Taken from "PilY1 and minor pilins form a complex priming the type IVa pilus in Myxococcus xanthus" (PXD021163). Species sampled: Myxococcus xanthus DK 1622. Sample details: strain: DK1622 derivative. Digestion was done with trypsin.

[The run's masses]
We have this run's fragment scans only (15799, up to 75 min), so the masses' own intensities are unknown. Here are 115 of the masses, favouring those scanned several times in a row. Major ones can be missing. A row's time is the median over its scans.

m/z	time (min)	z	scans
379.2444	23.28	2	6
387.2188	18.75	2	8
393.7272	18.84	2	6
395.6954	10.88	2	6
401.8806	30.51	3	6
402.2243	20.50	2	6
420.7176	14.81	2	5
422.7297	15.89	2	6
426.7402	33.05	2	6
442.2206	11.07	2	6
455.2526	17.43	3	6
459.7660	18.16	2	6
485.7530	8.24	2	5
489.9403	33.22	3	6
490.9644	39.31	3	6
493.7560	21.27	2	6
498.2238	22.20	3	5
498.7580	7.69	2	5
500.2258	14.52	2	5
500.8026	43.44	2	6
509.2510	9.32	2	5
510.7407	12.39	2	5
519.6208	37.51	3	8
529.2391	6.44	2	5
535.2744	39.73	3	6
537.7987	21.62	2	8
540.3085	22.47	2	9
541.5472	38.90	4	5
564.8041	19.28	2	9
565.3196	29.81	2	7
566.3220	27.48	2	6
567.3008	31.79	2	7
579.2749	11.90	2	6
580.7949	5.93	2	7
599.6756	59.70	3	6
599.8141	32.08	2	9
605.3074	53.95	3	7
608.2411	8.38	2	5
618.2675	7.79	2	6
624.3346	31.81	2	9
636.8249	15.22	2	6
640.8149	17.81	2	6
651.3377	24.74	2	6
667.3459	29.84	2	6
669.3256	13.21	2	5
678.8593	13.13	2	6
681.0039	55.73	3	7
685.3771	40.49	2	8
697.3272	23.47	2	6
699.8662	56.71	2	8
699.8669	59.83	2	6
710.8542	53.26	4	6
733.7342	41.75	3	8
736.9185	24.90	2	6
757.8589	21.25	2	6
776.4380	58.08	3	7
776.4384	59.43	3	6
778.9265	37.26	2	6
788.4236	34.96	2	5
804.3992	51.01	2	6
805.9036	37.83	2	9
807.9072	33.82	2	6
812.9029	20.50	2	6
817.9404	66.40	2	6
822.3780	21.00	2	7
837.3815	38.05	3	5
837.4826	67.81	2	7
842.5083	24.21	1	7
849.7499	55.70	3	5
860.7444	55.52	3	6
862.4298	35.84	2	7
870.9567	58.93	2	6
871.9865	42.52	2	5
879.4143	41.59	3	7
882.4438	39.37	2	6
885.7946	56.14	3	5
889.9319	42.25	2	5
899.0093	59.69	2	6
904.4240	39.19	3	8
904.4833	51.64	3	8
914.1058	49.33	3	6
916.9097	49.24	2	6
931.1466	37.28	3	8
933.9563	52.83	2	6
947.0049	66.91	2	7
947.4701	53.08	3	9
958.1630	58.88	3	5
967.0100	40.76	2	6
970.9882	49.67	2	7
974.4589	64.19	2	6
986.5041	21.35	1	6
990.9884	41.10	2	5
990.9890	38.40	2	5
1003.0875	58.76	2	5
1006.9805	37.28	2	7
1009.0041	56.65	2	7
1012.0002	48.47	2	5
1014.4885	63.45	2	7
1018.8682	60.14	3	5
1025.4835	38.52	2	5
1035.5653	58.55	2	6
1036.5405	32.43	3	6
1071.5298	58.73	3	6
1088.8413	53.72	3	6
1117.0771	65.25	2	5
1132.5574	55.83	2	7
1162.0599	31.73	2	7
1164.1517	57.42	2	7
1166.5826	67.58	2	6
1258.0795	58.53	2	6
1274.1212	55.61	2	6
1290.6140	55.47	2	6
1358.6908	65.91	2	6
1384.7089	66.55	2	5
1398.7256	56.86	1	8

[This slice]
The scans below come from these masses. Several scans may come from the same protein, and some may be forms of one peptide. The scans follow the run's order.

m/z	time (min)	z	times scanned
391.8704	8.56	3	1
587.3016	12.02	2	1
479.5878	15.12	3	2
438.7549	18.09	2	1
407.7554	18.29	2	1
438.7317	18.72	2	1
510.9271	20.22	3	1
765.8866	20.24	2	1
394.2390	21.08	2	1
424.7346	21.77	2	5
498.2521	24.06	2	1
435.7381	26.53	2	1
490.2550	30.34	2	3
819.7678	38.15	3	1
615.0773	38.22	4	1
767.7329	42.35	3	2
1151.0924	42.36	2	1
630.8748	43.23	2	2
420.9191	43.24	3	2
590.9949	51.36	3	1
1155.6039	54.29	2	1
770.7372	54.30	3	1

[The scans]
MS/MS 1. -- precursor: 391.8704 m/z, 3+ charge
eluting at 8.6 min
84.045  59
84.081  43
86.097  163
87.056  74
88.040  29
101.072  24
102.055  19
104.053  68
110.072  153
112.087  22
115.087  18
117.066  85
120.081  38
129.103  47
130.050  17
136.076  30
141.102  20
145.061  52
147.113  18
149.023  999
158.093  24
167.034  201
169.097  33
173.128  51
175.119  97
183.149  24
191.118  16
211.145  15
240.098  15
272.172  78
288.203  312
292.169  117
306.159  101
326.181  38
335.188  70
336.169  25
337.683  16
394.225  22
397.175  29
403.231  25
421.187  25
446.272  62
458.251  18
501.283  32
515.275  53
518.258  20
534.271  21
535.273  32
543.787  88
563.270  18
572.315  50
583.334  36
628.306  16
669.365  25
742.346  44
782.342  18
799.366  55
Candidate sequences:
* SGNQLRDDLR [0.99]
From: YtxH domain-containing protein (MXAN_2720, Q1D8T6)
Identified fragments: 175.119 y1, 288.203 y2, 403.231 y3, 518.258 y4, 337.683 y5++, 394.225 y6++, 458.251 y7++, 515.275 y8++, 543.787 y9++, 145.061 b2, 158.093 y1-NH3, 535.273 y9-NH3++, 117.066 a2, 84.045 imm. Q-NH3, 86.097 imm. L/I, 87.056 imm. N, 88.040 imm. D, 101.072 imm. Q, 112.087 imm. R-NH3

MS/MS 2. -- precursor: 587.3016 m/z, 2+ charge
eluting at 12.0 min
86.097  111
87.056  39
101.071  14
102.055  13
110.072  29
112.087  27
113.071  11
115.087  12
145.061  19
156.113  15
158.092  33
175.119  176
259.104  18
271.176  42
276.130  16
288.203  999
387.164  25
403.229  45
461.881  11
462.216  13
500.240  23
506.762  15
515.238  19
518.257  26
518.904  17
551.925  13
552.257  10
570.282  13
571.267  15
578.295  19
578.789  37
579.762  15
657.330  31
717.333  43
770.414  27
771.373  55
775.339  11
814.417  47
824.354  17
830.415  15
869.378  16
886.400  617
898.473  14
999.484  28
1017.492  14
The same neutral mass as scan 1, at another charge, but 3 min later. Recurring here: scan 1's b2, y1, y2, y3 and y4.
Candidate sequences:
* SGNQLRDDLR [0.99]
From: YtxH domain-containing protein (MXAN_2720, Q1D8T6)
Identified fragments: 175.119 y1, 288.203 y2, 403.229 y3, 518.257 y4, 145.061 b2, 259.104 b3, 387.164 b4, 500.240 b5, 771.373 b7, 886.400 b8, 999.484 b9, 158.092 y1-NH3, 271.176 y2-NH3, 657.330 y5-NH3, 770.414 y6-NH3, 898.473 y7-NH3, 506.762 y8-NH3++, 869.378 b8-NH3, 578.295 prec-H2O++, 578.789 prec-NH3++, 86.097 imm. L/I, 87.056 imm. N, 101.071 imm. Q, 112.087 imm. R-NH3

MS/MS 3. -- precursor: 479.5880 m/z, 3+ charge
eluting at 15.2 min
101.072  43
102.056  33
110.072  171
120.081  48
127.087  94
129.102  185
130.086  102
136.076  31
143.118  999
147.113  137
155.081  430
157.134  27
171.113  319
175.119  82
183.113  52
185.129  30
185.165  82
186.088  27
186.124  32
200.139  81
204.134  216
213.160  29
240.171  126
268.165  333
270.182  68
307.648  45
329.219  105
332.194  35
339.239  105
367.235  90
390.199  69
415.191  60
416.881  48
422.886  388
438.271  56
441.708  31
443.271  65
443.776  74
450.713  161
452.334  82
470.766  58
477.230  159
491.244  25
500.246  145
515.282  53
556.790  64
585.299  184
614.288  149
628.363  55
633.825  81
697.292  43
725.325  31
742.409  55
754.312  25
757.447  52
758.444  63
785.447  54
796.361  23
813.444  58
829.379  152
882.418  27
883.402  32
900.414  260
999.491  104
Candidate sequences:
* AVPGLVASQHSGEGK [0.99]
From: TonB-dependent receptor (MXAN_7331, Q1CVX9)
Identified fragments: 147.113 y1, 204.134 y2, 390.199 y4, 477.230 y5, 614.288 y6, 307.648 y6++, 829.379 y8, 415.191 y8++, 900.414 y9, 450.713 y9++, 999.491 y10, 500.246 y10++, 556.790 y11++, 585.299 y12++, 633.825 y13++, 422.886 y13+++, 171.113 b2, 268.165 b3, 438.271 b5, 129.102 y1-H2O, 130.086 y1-NH3, 186.124 y2-H2O, 725.325 y7-NH3, 441.708 y9-H2O++, 491.244 y10-H2O++, 515.282 b11-H2O++, 143.118 a2, 240.171 a3, 127.087 int PG-CO, 155.081 int PG, 185.165 int LV-CO, 213.160 int LV, 270.182 int GLV, 367.235 int VPGL, 101.072 imm. Q, 102.056 imm. E, 110.072 imm. H

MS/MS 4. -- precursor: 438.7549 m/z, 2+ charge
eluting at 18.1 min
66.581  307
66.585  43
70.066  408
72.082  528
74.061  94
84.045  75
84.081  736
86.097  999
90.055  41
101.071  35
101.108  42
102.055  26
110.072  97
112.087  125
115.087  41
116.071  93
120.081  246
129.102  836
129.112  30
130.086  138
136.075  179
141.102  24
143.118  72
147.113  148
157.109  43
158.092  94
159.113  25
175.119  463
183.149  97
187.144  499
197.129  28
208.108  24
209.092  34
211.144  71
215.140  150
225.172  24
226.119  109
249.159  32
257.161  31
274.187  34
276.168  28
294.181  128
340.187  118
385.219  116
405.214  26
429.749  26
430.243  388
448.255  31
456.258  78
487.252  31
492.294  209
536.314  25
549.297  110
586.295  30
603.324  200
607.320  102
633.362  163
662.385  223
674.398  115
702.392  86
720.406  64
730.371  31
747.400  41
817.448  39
Candidate sequences:
* RIDAFVR [0.99]
From: Uncharacterized protein (MXAN_4289, Q1D4F9)
Identified fragments: 175.119 y1, 274.187 y2, 492.294 y4, 607.320 y5, 720.406 y6, 385.219 b3, 456.258 b4, 603.324 b5, 702.392 b6, 157.109 y1-H2O, 158.092 y1-NH3, 257.161 y2-NH3, 586.295 b5-NH3, 129.112 a1, 674.398 a6, 429.749 prec-H2O++, 430.243 prec-NH3++, 72.082 imm. V, 86.097 imm. L/I, 112.087 imm. R-NH3, 120.081 imm. F

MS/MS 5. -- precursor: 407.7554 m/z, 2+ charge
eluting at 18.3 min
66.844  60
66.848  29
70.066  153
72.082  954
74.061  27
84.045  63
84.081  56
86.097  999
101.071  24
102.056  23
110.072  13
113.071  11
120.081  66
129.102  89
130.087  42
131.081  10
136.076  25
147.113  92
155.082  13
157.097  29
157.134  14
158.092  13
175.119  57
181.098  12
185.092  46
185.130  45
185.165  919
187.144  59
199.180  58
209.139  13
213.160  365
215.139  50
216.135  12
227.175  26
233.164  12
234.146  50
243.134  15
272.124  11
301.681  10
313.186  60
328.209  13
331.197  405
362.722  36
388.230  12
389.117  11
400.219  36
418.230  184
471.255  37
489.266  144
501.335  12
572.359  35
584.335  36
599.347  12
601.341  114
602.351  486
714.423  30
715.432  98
Candidate sequences:
* VLLASPSK [0.99]
From: Uncharacterized protein (MXAN_4289, Q1D4F9)
Identified fragments: 147.113 y1, 234.146 y2, 331.197 y3, 418.230 y4, 489.266 y5, 602.351 y6, 301.681 y6++, 715.432 y7, 213.160 b2, 129.102 y1-H2O, 130.087 y1-NH3, 216.135 y2-H2O, 313.186 y3-H2O, 400.219 y4-H2O, 471.255 y5-H2O, 584.335 y6-H2O, 185.165 a2, 157.097 int SP-CO, 157.134 int LA-CO, 185.092 int SP, 185.130 int LA, 199.180 int LL-CO, 227.175 int LL, 272.124 int SPS, 70.066 imm. P, 72.082 imm. V, 84.081 imm. K-NH3, 86.097 imm. L/I

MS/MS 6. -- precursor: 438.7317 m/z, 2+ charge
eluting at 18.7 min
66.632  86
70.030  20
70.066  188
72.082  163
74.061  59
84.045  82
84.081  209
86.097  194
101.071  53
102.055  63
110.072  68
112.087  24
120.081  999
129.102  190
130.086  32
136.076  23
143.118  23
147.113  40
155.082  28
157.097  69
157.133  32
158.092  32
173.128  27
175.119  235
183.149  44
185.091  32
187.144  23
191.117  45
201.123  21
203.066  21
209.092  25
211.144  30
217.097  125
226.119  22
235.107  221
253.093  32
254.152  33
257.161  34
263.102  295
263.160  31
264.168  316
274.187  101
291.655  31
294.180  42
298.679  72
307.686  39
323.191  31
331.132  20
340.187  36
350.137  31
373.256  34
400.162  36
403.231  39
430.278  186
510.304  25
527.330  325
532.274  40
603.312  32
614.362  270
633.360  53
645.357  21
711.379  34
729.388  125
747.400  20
Candidate sequences:
* FDSPGVVR [0.99]
From: TonB-dependent receptor (MXAN_7331, Q1CVX9)
Identified fragments: 175.119 y1, 274.187 y2, 373.256 y3, 430.278 y4, 527.330 y5, 264.168 y5++, 614.362 y6, 307.686 y6++, 729.388 y7, 263.102 b2, 350.137 b3, 158.092 y1-NH3, 257.161 y2-NH3, 510.304 y5-NH3, 298.679 y6-H2O++, 711.379 y7-H2O, 235.107 a2, 129.102 int GV-CO, 155.082 int PG, 157.097 int GV, 185.091 int SP, 203.066 int DS, 254.152 int PGV, 70.066 imm. P, 72.082 imm. V, 112.087 imm. R-NH3, 120.081 imm. F
Likely co-fragmented peptide: FDHPITAEEVR (3+), giving 400.162 b3, 403.231 y3, 532.274 y4, 603.312 y5

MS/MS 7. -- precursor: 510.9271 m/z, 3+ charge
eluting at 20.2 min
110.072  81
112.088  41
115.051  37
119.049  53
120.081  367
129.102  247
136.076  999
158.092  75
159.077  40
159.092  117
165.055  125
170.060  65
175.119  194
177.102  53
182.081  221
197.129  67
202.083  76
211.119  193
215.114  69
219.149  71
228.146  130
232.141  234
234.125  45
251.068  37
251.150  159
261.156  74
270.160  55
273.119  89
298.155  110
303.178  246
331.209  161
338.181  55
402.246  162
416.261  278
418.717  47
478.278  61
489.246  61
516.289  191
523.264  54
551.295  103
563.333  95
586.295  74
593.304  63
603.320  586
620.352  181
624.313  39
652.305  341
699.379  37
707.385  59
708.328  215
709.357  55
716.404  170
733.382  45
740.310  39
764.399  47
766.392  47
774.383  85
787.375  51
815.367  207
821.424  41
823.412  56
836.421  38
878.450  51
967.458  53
Candidate sequences:
* LHSGQEYLSNAVGR [0.99]
From: YtxH domain-containing protein (MXAN_2720, Q1D8T6)
Identified fragments: 175.119 y1, 232.141 y2, 331.209 y3, 402.246 y4, 516.289 y5, 603.320 y6, 716.404 y7, 251.150 b2, 338.181 b3, 523.264 b5, 652.305 b6, 815.367 b7, 158.092 y1-NH3, 215.114 y2-NH3, 586.295 y6-NH3, 699.379 y7-NH3, 624.313 a6, 787.375 a7, 202.083 int SN, 273.119 int SGQ, 110.072 imm. H, 112.088 imm. R-NH3, 136.076 imm. Y

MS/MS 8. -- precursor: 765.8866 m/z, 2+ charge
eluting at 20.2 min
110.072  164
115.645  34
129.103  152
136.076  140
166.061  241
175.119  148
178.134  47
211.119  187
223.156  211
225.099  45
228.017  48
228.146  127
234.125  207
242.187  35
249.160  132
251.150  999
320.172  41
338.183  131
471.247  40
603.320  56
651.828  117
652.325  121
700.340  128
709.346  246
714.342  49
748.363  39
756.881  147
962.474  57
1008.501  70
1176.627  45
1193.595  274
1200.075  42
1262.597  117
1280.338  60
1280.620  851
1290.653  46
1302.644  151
Same neutral mass as scan 7, in a different charge state and at about the same time. The peaks in common include that scan's b2, b3, y1 and y6.
Candidate sequences:
* LHSGQEYLSNAVGR [0.90]
From: YtxH domain-containing protein (MXAN_2720, Q1D8T6)
Identified fragments: 175.119 y1, 603.320 y6, 1008.501 y9, 1193.595 y11, 1280.620 y12, 709.346 y13++, 251.150 b2, 338.183 b3, 1262.597 y12-H2O, 700.340 y13-H2O++, 320.172 b3-H2O, 223.156 a2, 756.881 prec-H2O++, 225.099 int HS, 110.072 imm. H, 136.076 imm. Y

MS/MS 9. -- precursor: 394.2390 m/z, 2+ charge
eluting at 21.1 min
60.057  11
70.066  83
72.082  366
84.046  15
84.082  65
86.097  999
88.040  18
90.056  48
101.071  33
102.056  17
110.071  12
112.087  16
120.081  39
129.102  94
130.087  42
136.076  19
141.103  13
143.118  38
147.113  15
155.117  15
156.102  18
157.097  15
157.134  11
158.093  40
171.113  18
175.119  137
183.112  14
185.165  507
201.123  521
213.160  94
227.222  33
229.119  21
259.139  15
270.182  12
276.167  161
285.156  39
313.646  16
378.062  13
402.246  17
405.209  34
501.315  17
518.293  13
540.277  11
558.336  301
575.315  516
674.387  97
Candidate sequences:
* LVGLETR [0.99]
From: YtxH domain-containing protein (MXAN_2720, Q1D8T6)
Identified fragments: 175.119 y1, 276.167 y2, 405.209 y3, 518.293 y4, 575.315 y5, 674.387 y6, 213.160 b2, 270.182 b3, 158.093 y1-NH3, 259.139 y2-NH3, 185.165 a2, 129.102 int VG-CO, 143.118 int GL-CO, 157.097 int VG, 171.113 int GL, 72.082 imm. V, 84.046 imm. E-H2O, 86.097 imm. L/I, 102.056 imm. E, 112.087 imm. R-NH3

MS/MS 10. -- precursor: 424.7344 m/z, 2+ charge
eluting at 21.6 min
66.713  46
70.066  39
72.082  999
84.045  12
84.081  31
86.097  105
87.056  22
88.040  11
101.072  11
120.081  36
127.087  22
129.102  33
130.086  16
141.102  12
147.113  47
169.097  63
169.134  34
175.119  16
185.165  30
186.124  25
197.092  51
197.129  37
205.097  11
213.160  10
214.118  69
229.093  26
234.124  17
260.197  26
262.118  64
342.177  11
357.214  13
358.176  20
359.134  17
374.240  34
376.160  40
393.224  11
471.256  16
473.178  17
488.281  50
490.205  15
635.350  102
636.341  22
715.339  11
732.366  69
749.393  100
Candidate sequences:
* VNFNNLK [0.99]
From: YtxH domain-containing protein (MXAN_2720, Q1D8T6)
Identified fragments: 147.113 y1, 260.197 y2, 374.240 y3, 488.281 y4, 635.350 y5, 749.393 y6, 214.118 b2, 129.102 y1-H2O, 130.086 y1-NH3, 357.214 y3-NH3, 471.256 y4-NH3, 732.366 y6-NH3, 197.092 b2-NH3, 186.124 a2, 229.093 int NN, 234.124 int NF-CO, 262.118 int NF, 342.177 int NNL, 376.160 int NFN, 490.205 int NFNN, 72.082 imm. V, 84.081 imm. K-NH3, 86.097 imm. L/I, 87.056 imm. N, 120.081 imm. F

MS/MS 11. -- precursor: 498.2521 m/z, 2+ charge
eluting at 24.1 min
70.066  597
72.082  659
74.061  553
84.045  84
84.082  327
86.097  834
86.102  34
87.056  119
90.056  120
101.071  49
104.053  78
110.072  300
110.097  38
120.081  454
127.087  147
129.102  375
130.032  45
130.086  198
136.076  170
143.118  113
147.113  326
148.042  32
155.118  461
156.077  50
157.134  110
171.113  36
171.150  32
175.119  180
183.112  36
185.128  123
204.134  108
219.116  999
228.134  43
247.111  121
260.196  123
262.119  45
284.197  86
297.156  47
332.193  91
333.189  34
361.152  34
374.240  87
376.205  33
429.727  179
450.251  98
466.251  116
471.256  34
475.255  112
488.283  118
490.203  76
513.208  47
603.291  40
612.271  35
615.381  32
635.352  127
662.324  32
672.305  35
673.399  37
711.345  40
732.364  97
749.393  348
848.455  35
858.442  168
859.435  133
Relative to scan 10, the neutral mass is about 147.04 Da heavier. Recurring here: scan 10's y1, y2, y3, y4, y5 and y6. Moved by the same mass: scan 10's b2 to 361.152 (b3 here).
Candidate sequences:
* M[+15.9949]VNFNNLK [0.99]
From: YtxH domain-containing protein (MXAN_2720, Q1D8T6)
Identified fragments: 147.113 y1, 260.196 y2, 374.240 y3, 488.283 y4, 635.352 y5, 749.393 y6, 848.455 y7, 247.111 b2, 361.152 b3, 129.102 y1-H2O, 130.086 y1-NH3, 471.256 y4-NH3, 732.364 y6-NH3, 183.112 b2-CH4SO, 297.156 b3-CH4SO, 672.305 b6-CH4SO, 219.116 a2, 466.251 prec-CH4SO++, 228.134 int NL, 262.119 int NF, 490.203 int NFNN, 72.082 imm. V, 84.082 imm. K-NH3, 86.097 imm. L/I, 87.056 imm. N, 104.053 imm. M, 120.081 imm. F

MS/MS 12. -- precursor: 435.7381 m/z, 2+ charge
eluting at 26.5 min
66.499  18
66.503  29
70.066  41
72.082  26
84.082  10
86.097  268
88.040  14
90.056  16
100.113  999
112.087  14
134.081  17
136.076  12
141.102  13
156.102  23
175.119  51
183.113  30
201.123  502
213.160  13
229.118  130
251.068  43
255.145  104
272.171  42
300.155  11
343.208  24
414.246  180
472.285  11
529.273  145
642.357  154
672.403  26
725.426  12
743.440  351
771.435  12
Candidate sequences:
* DILDAAPR [0.99]
From: TonB-dependent receptor (MXAN_7331, Q1CVX9)
Identified fragments: 175.119 y1, 272.171 y2, 343.208 y3, 414.246 y4, 529.273 y5, 642.357 y6, 229.118 b2, 255.145 y2-NH3, 88.040 a1, 201.123 a2, 300.155 int LDA, 70.066 imm. P, 86.097 imm. L/I, 112.087 imm. R-NH3

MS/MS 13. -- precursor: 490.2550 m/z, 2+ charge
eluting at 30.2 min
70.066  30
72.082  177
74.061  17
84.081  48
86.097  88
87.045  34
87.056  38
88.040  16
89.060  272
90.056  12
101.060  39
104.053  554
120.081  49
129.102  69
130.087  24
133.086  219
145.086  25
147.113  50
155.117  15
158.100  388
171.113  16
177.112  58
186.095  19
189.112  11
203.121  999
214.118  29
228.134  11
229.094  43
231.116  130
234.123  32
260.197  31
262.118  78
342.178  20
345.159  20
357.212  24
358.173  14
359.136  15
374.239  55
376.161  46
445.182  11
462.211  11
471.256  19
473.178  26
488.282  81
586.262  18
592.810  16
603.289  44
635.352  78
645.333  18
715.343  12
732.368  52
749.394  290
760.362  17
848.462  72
Against scan 11, this peptide measures about 15.99 Da lighter. Recurring here: that scan's y1, y2, y3, y4, y5, y6 and y7. Shifted by that mass: scan 11's b2 to 231.116, b3 to 345.159.
Candidate sequences:
* MVNFNNLK [0.99]
From: YtxH domain-containing protein (MXAN_2720, Q1D8T6)
Identified fragments: 147.113 y1, 260.197 y2, 374.239 y3, 488.282 y4, 635.352 y5, 749.394 y6, 848.462 y7, 231.116 b2, 345.159 b3, 129.102 y1-H2O, 130.087 y1-NH3, 357.212 y3-NH3, 471.256 y4-NH3, 732.368 y6-NH3, 203.121 a2, 214.118 int VN, 228.134 int NL, 229.094 int NN, 234.123 int NF-CO, 262.118 int NF, 342.178 int NNL, 376.161 int NFN, 72.082 imm. V, 84.081 imm. K-NH3, 86.097 imm. L/I, 87.056 imm. N, 104.053 imm. M, 120.081 imm. F

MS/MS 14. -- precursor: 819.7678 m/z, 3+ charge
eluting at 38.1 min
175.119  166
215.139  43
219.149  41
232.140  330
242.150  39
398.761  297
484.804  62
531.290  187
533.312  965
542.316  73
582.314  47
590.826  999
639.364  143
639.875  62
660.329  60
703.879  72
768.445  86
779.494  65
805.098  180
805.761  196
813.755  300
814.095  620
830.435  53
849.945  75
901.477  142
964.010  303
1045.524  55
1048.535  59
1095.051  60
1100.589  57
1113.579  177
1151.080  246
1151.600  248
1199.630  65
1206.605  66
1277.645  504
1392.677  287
Candidate sequences:
* RLVATVRPGDDAGTFAAVELGEGR [0.99]
From: TonB-dependent receptor (MXAN_7331, Q1CVX9)
Identified fragments: 175.119 y1, 232.140 y2, 531.290 y5, 660.329 y6, 830.435 y8, 901.477 y9, 1048.535 y10, 1206.605 y12, 1277.645 y13, 1392.677 y14, 1151.080 y23++, 398.761 b7++, 533.312 b10++, 590.826 b11++, 849.945 b17++, 964.010 b19++, 1113.579 b22++, 779.494 b7-NH3, 582.314 b11-NH3++, 813.755 prec-H2O+++, 814.095 prec-NH3+++, 242.150 int AAV

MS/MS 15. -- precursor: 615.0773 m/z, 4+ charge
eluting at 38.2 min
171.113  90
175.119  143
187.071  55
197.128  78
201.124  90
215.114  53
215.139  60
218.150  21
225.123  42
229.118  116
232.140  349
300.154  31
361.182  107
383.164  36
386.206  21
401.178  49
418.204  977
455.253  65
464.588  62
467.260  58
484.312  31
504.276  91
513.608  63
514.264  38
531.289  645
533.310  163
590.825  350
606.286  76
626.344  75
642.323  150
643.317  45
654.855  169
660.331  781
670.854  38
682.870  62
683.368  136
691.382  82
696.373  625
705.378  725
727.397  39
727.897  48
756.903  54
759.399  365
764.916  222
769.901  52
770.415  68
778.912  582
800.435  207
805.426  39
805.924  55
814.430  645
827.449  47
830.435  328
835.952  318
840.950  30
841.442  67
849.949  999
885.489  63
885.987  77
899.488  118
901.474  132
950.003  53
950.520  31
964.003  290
Same neutral mass as scan 14, in a different charge state and at about the same time. The peaks in common include scan 14's b17++, b19++, y1, y2, y5, y6, y8 and y9.
Candidate sequences:
* RLVATVRPGDDAGTFAAVELGEGR [0.99]
From: TonB-dependent receptor (MXAN_7331, Q1CVX9)
Identified fragments: 175.119 y1, 232.140 y2, 361.182 y3, 418.204 y4, 531.289 y5, 660.331 y6, 759.399 y7, 830.435 y8, 901.474 y9, 533.310 b10++, 590.825 b11++, 626.344 b12++, 654.855 b13++, 705.378 b14++, 778.912 b15++, 814.430 b16++, 849.949 b17++, 899.488 b18++, 964.003 b19++, 215.114 y2-NH3, 401.178 y4-NH3, 514.264 y5-NH3, 642.323 y6-H2O, 696.373 b14-H2O++, 769.901 b15-H2O++, 805.426 b16-H2O++, 805.924 b16-NH3++, 840.950 b17-H2O++, 841.442 b17-NH3++, 171.113 int VA, 187.071 int DA, 201.124 int TV, 229.118 int VE, 300.154 int AVE

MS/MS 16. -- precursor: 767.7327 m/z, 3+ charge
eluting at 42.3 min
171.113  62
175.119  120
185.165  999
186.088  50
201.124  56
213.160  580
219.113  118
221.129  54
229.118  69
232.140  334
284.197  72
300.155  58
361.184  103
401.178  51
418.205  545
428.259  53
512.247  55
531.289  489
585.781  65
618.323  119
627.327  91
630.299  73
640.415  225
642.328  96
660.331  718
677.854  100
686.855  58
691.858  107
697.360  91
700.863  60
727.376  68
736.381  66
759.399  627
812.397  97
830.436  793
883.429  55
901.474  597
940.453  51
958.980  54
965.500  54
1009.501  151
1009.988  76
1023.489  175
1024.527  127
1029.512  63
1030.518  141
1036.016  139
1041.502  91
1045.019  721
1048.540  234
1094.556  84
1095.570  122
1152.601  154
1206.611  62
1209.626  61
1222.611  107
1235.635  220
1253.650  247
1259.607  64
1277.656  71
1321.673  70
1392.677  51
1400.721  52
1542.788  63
Against scan 15, this peptide measures about 156.10 Da lighter. The peaks in common include scan 15's y2, y3, y4, y5, y6, y7, y8 and y9. Shifted by that mass, divided by the ion's charge: that scan's b14++ to 627.327 (b13++ here), b15++ to 700.863 (b14++ here), b16++ to 736.381 (b15++ here).
Candidate sequences:
* LVATVRPGDDAGTFAAVELGEGR [0.99]
From: TonB-dependent receptor (MXAN_7331, Q1CVX9)
Identified fragments: 175.119 y1, 232.140 y2, 361.184 y3, 418.205 y4, 531.289 y5, 660.331 y6, 759.399 y7, 830.436 y8, 901.474 y9, 1048.540 y10, 1206.611 y12, 1277.656 y13, 1392.677 y14, 958.980 y19++, 1009.501 y20++, 1045.019 y21++, 1094.556 y22++, 213.160 b2, 284.197 b3, 640.415 b6, 1095.570 b11, 1152.601 b12, 1253.650 b13, 627.327 b13++, 1400.721 b14, 700.863 b14++, 736.381 b15++, 1542.788 b16, 401.178 y4-NH3, 1036.016 y21-H2O++, 1235.635 b13-H2O, 618.323 b13-H2O++, 691.858 b14-H2O++, 727.376 b15-H2O++, 185.165 a2, 171.113 int VA, 201.124 int TV, 219.113 int FA, 229.118 int VE, 300.155 int AVE, 428.259 int ATVR

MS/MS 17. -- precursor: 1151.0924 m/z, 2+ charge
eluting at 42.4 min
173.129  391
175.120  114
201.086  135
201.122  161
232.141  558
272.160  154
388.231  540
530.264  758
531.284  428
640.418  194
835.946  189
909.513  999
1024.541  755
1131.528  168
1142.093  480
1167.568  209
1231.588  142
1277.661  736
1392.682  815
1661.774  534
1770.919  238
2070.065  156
The same neutral mass as scan 16, at another charge and at about the same time. The peaks in common include scan 16's b6, y1, y2, y5, y13 and y14.
Candidate sequences:
* LVATVRPGDDAGTFAAVELGEGR [0.90]
From: TonB-dependent receptor (MXAN_7331, Q1CVX9)
Identified fragments: 175.120 y1, 232.141 y2, 531.284 y5, 1277.661 y13, 1392.682 y14, 1661.774 y17, 640.418 b6, 909.513 b9, 1024.541 b10, 1770.919 b18, 2070.065 b21, 1142.093 prec-H2O++, 173.129 int TV-CO, 201.122 int TV, 272.160 int VAT

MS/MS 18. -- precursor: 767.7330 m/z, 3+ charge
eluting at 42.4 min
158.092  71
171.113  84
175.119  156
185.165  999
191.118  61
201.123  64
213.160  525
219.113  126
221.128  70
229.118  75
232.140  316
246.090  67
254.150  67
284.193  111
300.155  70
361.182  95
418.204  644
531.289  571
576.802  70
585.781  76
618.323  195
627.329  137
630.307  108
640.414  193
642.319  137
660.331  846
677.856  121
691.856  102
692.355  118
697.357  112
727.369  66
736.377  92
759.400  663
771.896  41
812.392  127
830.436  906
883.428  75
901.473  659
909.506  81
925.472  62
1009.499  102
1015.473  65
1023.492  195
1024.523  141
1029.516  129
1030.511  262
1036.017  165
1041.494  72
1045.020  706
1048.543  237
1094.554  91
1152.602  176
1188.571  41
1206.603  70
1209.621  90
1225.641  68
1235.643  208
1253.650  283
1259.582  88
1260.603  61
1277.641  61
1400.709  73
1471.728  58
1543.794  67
Same precursor as scan 16 and at about the same time. The peaks in common include scan 16's y8, y9, y10, y12, y13, y20++, y21++ and y22++.
Candidate sequences:
* LVATVRPGDDAGTFAAVELGEGR [0.99]
From: TonB-dependent receptor (MXAN_7331, Q1CVX9)
Identified fragments: 175.119 y1, 232.140 y2, 361.182 y3, 418.204 y4, 531.289 y5, 660.331 y6, 759.400 y7, 830.436 y8, 901.473 y9, 1048.543 y10, 1206.603 y12, 1277.641 y13, 1009.499 y20++, 1045.020 y21++, 1094.554 y22++, 213.160 b2, 284.193 b3, 640.414 b6, 909.506 b9, 1152.602 b12, 576.802 b12++, 1253.650 b13, 627.329 b13++, 1400.709 b14, 736.377 b15++, 771.896 b16++, 158.092 y1-NH3, 642.319 y6-H2O, 1036.017 y21-H2O++, 1235.643 b13-H2O, 618.323 b13-H2O++, 691.856 b14-H2O++, 692.355 b14-NH3++, 727.369 b15-H2O++, 185.165 a2, 171.113 int VA, 191.118 int FA-CO, 201.123 int TV, 219.113 int FA, 229.118 int VE, 300.155 int AVE

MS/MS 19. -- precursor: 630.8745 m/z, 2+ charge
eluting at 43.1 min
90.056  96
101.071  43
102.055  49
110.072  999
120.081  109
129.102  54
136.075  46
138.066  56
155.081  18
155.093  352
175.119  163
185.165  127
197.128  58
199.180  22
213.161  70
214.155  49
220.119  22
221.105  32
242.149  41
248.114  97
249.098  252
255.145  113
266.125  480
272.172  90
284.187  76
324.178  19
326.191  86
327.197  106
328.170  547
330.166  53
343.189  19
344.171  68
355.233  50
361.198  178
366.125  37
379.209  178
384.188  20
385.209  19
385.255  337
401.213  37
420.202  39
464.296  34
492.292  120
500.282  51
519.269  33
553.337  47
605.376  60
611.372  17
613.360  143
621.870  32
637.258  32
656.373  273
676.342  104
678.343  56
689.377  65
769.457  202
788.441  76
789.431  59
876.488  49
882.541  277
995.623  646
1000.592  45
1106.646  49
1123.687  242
Candidate sequences:
* HQLLLGVDLPR [0.99]
From: TonB-dependent receptor (MXAN_7331, Q1CVX9)
Identified fragments: 175.119 y1, 272.172 y2, 385.255 y3, 500.282 y4, 656.373 y6, 769.457 y7, 882.541 y8, 995.623 y9, 1123.687 y10, 266.125 b2, 379.209 b3, 492.292 b4, 605.376 b5, 876.488 b8, 255.145 y2-NH3, 553.337 y10-H2O++, 248.114 b2-H2O, 249.098 b2-NH3, 361.198 b3-H2O, 464.296 a4, 621.870 prec-H2O++, 214.155 int QL-CO, 242.149 int QL, 355.233 int QLL, 385.209 int LGVD, 101.071 imm. Q, 110.072 imm. H

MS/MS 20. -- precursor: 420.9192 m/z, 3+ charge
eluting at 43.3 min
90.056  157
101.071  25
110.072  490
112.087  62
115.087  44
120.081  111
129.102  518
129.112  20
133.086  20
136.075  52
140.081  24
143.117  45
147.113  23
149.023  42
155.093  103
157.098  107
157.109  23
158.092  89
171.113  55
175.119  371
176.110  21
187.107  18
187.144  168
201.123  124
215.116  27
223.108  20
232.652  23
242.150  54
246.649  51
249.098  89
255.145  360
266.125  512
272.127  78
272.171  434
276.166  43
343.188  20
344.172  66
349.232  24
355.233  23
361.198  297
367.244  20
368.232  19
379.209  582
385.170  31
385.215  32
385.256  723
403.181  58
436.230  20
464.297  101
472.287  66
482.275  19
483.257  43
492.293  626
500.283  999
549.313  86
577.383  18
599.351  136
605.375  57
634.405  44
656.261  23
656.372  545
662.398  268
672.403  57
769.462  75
Same neutral mass as scan 19, in a different charge state and at about the same time. The peaks in common include that scan's b4, b5, y1, y2, y3, y4, y6 and y7.
Candidate sequences:
* HQLLLGVDLPR [0.99]
From: TonB-dependent receptor (MXAN_7331, Q1CVX9)
Identified fragments: 175.119 y1, 272.171 y2, 385.256 y3, 500.283 y4, 599.351 y5, 656.372 y6, 769.462 y7, 266.125 b2, 379.209 b3, 492.293 b4, 246.649 b4++, 605.375 b5, 662.398 b6, 157.109 y1-H2O, 158.092 y1-NH3, 255.145 y2-NH3, 367.244 y3-H2O, 368.232 y3-NH3, 482.275 y4-H2O, 483.257 y4-NH3, 249.098 b2-NH3, 361.198 b3-H2O, 464.297 a4, 577.383 a5, 634.405 a6, 129.102 int GV-CO, 143.117 int LG-CO, 157.098 int GV, 171.113 int LG, 242.150 int QL, 355.233 int QLL, 101.071 imm. Q, 110.072 imm. H, 112.087 imm. R-NH3, 129.112 imm. R

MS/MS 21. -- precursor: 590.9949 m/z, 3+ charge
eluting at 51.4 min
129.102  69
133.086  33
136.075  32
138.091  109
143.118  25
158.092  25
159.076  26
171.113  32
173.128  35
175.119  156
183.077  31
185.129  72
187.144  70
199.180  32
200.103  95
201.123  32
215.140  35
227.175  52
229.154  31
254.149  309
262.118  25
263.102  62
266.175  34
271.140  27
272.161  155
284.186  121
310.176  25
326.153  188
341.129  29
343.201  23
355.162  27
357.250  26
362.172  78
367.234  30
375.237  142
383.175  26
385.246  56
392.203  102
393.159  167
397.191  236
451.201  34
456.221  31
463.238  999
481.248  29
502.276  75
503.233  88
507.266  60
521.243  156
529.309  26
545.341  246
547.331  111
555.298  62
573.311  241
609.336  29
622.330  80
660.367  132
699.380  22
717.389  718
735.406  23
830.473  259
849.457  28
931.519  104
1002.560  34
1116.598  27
Candidate sequences:
* ASLLAQANATLGDGLTVR [0.99]
From: TonB-dependent receptor (MXAN_7331, Q1CVX9)
Identified fragments: 175.119 y1, 375.237 y3, 545.341 y5, 660.367 y6, 717.389 y7, 830.473 y8, 931.519 y9, 1002.560 y10, 1116.598 y11, 159.076 b2, 272.161 b3, 385.246 b4, 158.092 y1-NH3, 699.380 y7-H2O, 254.149 b3-H2O, 367.234 b4-H2O, 357.250 a4, 271.140 int AQA

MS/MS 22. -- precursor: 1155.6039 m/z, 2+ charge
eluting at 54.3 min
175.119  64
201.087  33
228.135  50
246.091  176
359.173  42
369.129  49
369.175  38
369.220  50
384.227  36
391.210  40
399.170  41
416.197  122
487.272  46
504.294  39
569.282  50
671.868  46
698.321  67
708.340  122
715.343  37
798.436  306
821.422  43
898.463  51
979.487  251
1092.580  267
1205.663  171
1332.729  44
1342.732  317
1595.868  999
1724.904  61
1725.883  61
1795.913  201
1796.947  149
Candidate sequences:
* MNLGVAEPGVHLLGTLGQYGQR [0.99]
From: TonB-dependent receptor (MXAN_7331, Q1CVX9)
Identified fragments: 175.119 y1, 708.340 y6, 821.422 y7, 979.487 y9, 1092.580 y10, 1205.663 y11, 1342.732 y12, 671.868 y12++, 1595.868 y15, 798.436 y15++, 1724.904 y16, 246.091 b2, 359.173 b3, 416.197 b4, 715.343 b7, 399.170 b4-NH3, 569.282 b6-NH3, 698.321 b7-NH3, 201.087 int AE, 228.135 int NL, 384.227 int NLGV, 391.210 int PGVH, 504.294 int PGVHL

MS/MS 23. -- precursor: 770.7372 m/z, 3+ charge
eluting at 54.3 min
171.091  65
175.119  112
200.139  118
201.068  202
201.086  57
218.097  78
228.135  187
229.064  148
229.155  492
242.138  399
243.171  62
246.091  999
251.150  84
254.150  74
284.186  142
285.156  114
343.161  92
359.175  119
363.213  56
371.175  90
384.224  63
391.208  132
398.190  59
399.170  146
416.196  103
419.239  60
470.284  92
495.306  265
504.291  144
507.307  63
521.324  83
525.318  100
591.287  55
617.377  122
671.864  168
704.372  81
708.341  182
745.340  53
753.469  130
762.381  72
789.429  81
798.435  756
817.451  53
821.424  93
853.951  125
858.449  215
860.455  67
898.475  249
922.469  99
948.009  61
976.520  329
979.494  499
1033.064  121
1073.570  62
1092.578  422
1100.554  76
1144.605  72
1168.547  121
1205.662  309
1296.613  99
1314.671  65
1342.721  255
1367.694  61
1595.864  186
The same neutral mass as scan 22, in a different charge state and at about the same time. Shared peaks include that scan's y7, y9, y10, y11, y12, y12++, y15 and y15++.
Candidate sequences:
* MNLGVAEPGVHLLGTLGQYGQR [0.99]
From: TonB-dependent receptor (MXAN_7331, Q1CVX9)
Identified fragments: 175.119 y1, 708.341 y6, 821.424 y7, 922.469 y8, 979.494 y9, 1092.578 y10, 1205.662 y11, 1342.721 y12, 671.864 y12++, 1595.864 y15, 798.435 y15++, 898.475 y17++, 948.009 y18++, 976.520 y19++, 1033.064 y20++, 246.091 b2, 359.175 b3, 416.196 b4, 789.429 y15-H2O++, 853.951 y16-H2O++, 229.064 b2-NH3, 399.170 b4-NH3, 218.097 a2, 200.139 int NL-CO, 201.086 int AE, 228.135 int NL, 251.150 int HL, 254.150 int PGV, 285.156 int NLG, 384.224 int NLGV, 391.208 int PGVH, 504.291 int PGVHL, 617.377 int PGVHLL

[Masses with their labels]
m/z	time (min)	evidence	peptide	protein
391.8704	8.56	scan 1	SGNQLRDDLR	YtxH domain-containing protein (Q1D8T6)
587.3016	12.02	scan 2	SGNQLRDDLR	YtxH domain-containing protein (Q1D8T6)
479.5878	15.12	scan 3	AVPGLVASQHSGEGK	TonB-dependent receptor (Q1CVX9)
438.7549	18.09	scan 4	RIDAFVR	Uncharacterized protein (Q1D4F9)
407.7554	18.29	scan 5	VLLASPSK	Uncharacterized protein (Q1D4F9)
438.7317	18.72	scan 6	FDSPGVVR	TonB-dependent receptor (Q1CVX9)
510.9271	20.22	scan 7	LHSGQEYLSNAVGR	YtxH domain-containing protein (Q1D8T6)
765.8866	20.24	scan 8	LHSGQEYLSNAVGR	YtxH domain-containing protein (Q1D8T6)
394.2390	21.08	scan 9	LVGLETR	YtxH domain-containing protein (Q1D8T6)
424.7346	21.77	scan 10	VNFNNLK	YtxH domain-containing protein (Q1D8T6)
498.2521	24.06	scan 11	M[+15.9949]VNFNNLK	YtxH domain-containing protein (Q1D8T6)
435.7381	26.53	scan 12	DILDAAPR	TonB-dependent receptor (Q1CVX9)
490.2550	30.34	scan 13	MVNFNNLK	YtxH domain-containing protein (Q1D8T6)
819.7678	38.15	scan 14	RLVATVRPGDDAGTFAAVELGEGR	TonB-dependent receptor (Q1CVX9)
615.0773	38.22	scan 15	RLVATVRPGDDAGTFAAVELGEGR	TonB-dependent receptor (Q1CVX9)
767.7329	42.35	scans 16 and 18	LVATVRPGDDAGTFAAVELGEGR	TonB-dependent receptor (Q1CVX9)
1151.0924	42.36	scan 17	LVATVRPGDDAGTFAAVELGEGR	TonB-dependent receptor (Q1CVX9)
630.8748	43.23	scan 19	HQLLLGVDLPR	TonB-dependent receptor (Q1CVX9)
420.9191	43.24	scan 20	HQLLLGVDLPR	TonB-dependent receptor (Q1CVX9)
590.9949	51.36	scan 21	ASLLAQANATLGDGLTVR	TonB-dependent receptor (Q1CVX9)
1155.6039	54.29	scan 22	MNLGVAEPGVHLLGTLGQYGQR	TonB-dependent receptor (Q1CVX9)
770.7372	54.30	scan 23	MNLGVAEPGVHLLGTLGQYGQR	TonB-dependent receptor (Q1CVX9)

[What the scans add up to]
- Scans 1, 2, 7, 8, 9, 10, 11 and 13: 5 peptides of YtxH domain-containing protein (MXAN_2720, Q1D8T6). These scans cover residues 1-8, 18-24, 56-65 and 68-81 of its 99 residues.
- Scans 3, 6, 12, 14, 15, 16, 17, 18, 19, 20, 21, 22 and 23: 8 peptides of TonB-dependent receptor (MXAN_7331, Q1CVX9). These scans cover residues 171-178, 187-201, 274-319, 330-347, 357-364 and 390-400 of its 803 residues.
- Scans 4 and 5: 2 peptides of Uncharacterized protein (MXAN_4289, Q1D4F9). These scans cover residues 85-91 and 388-395 of its 496 residues.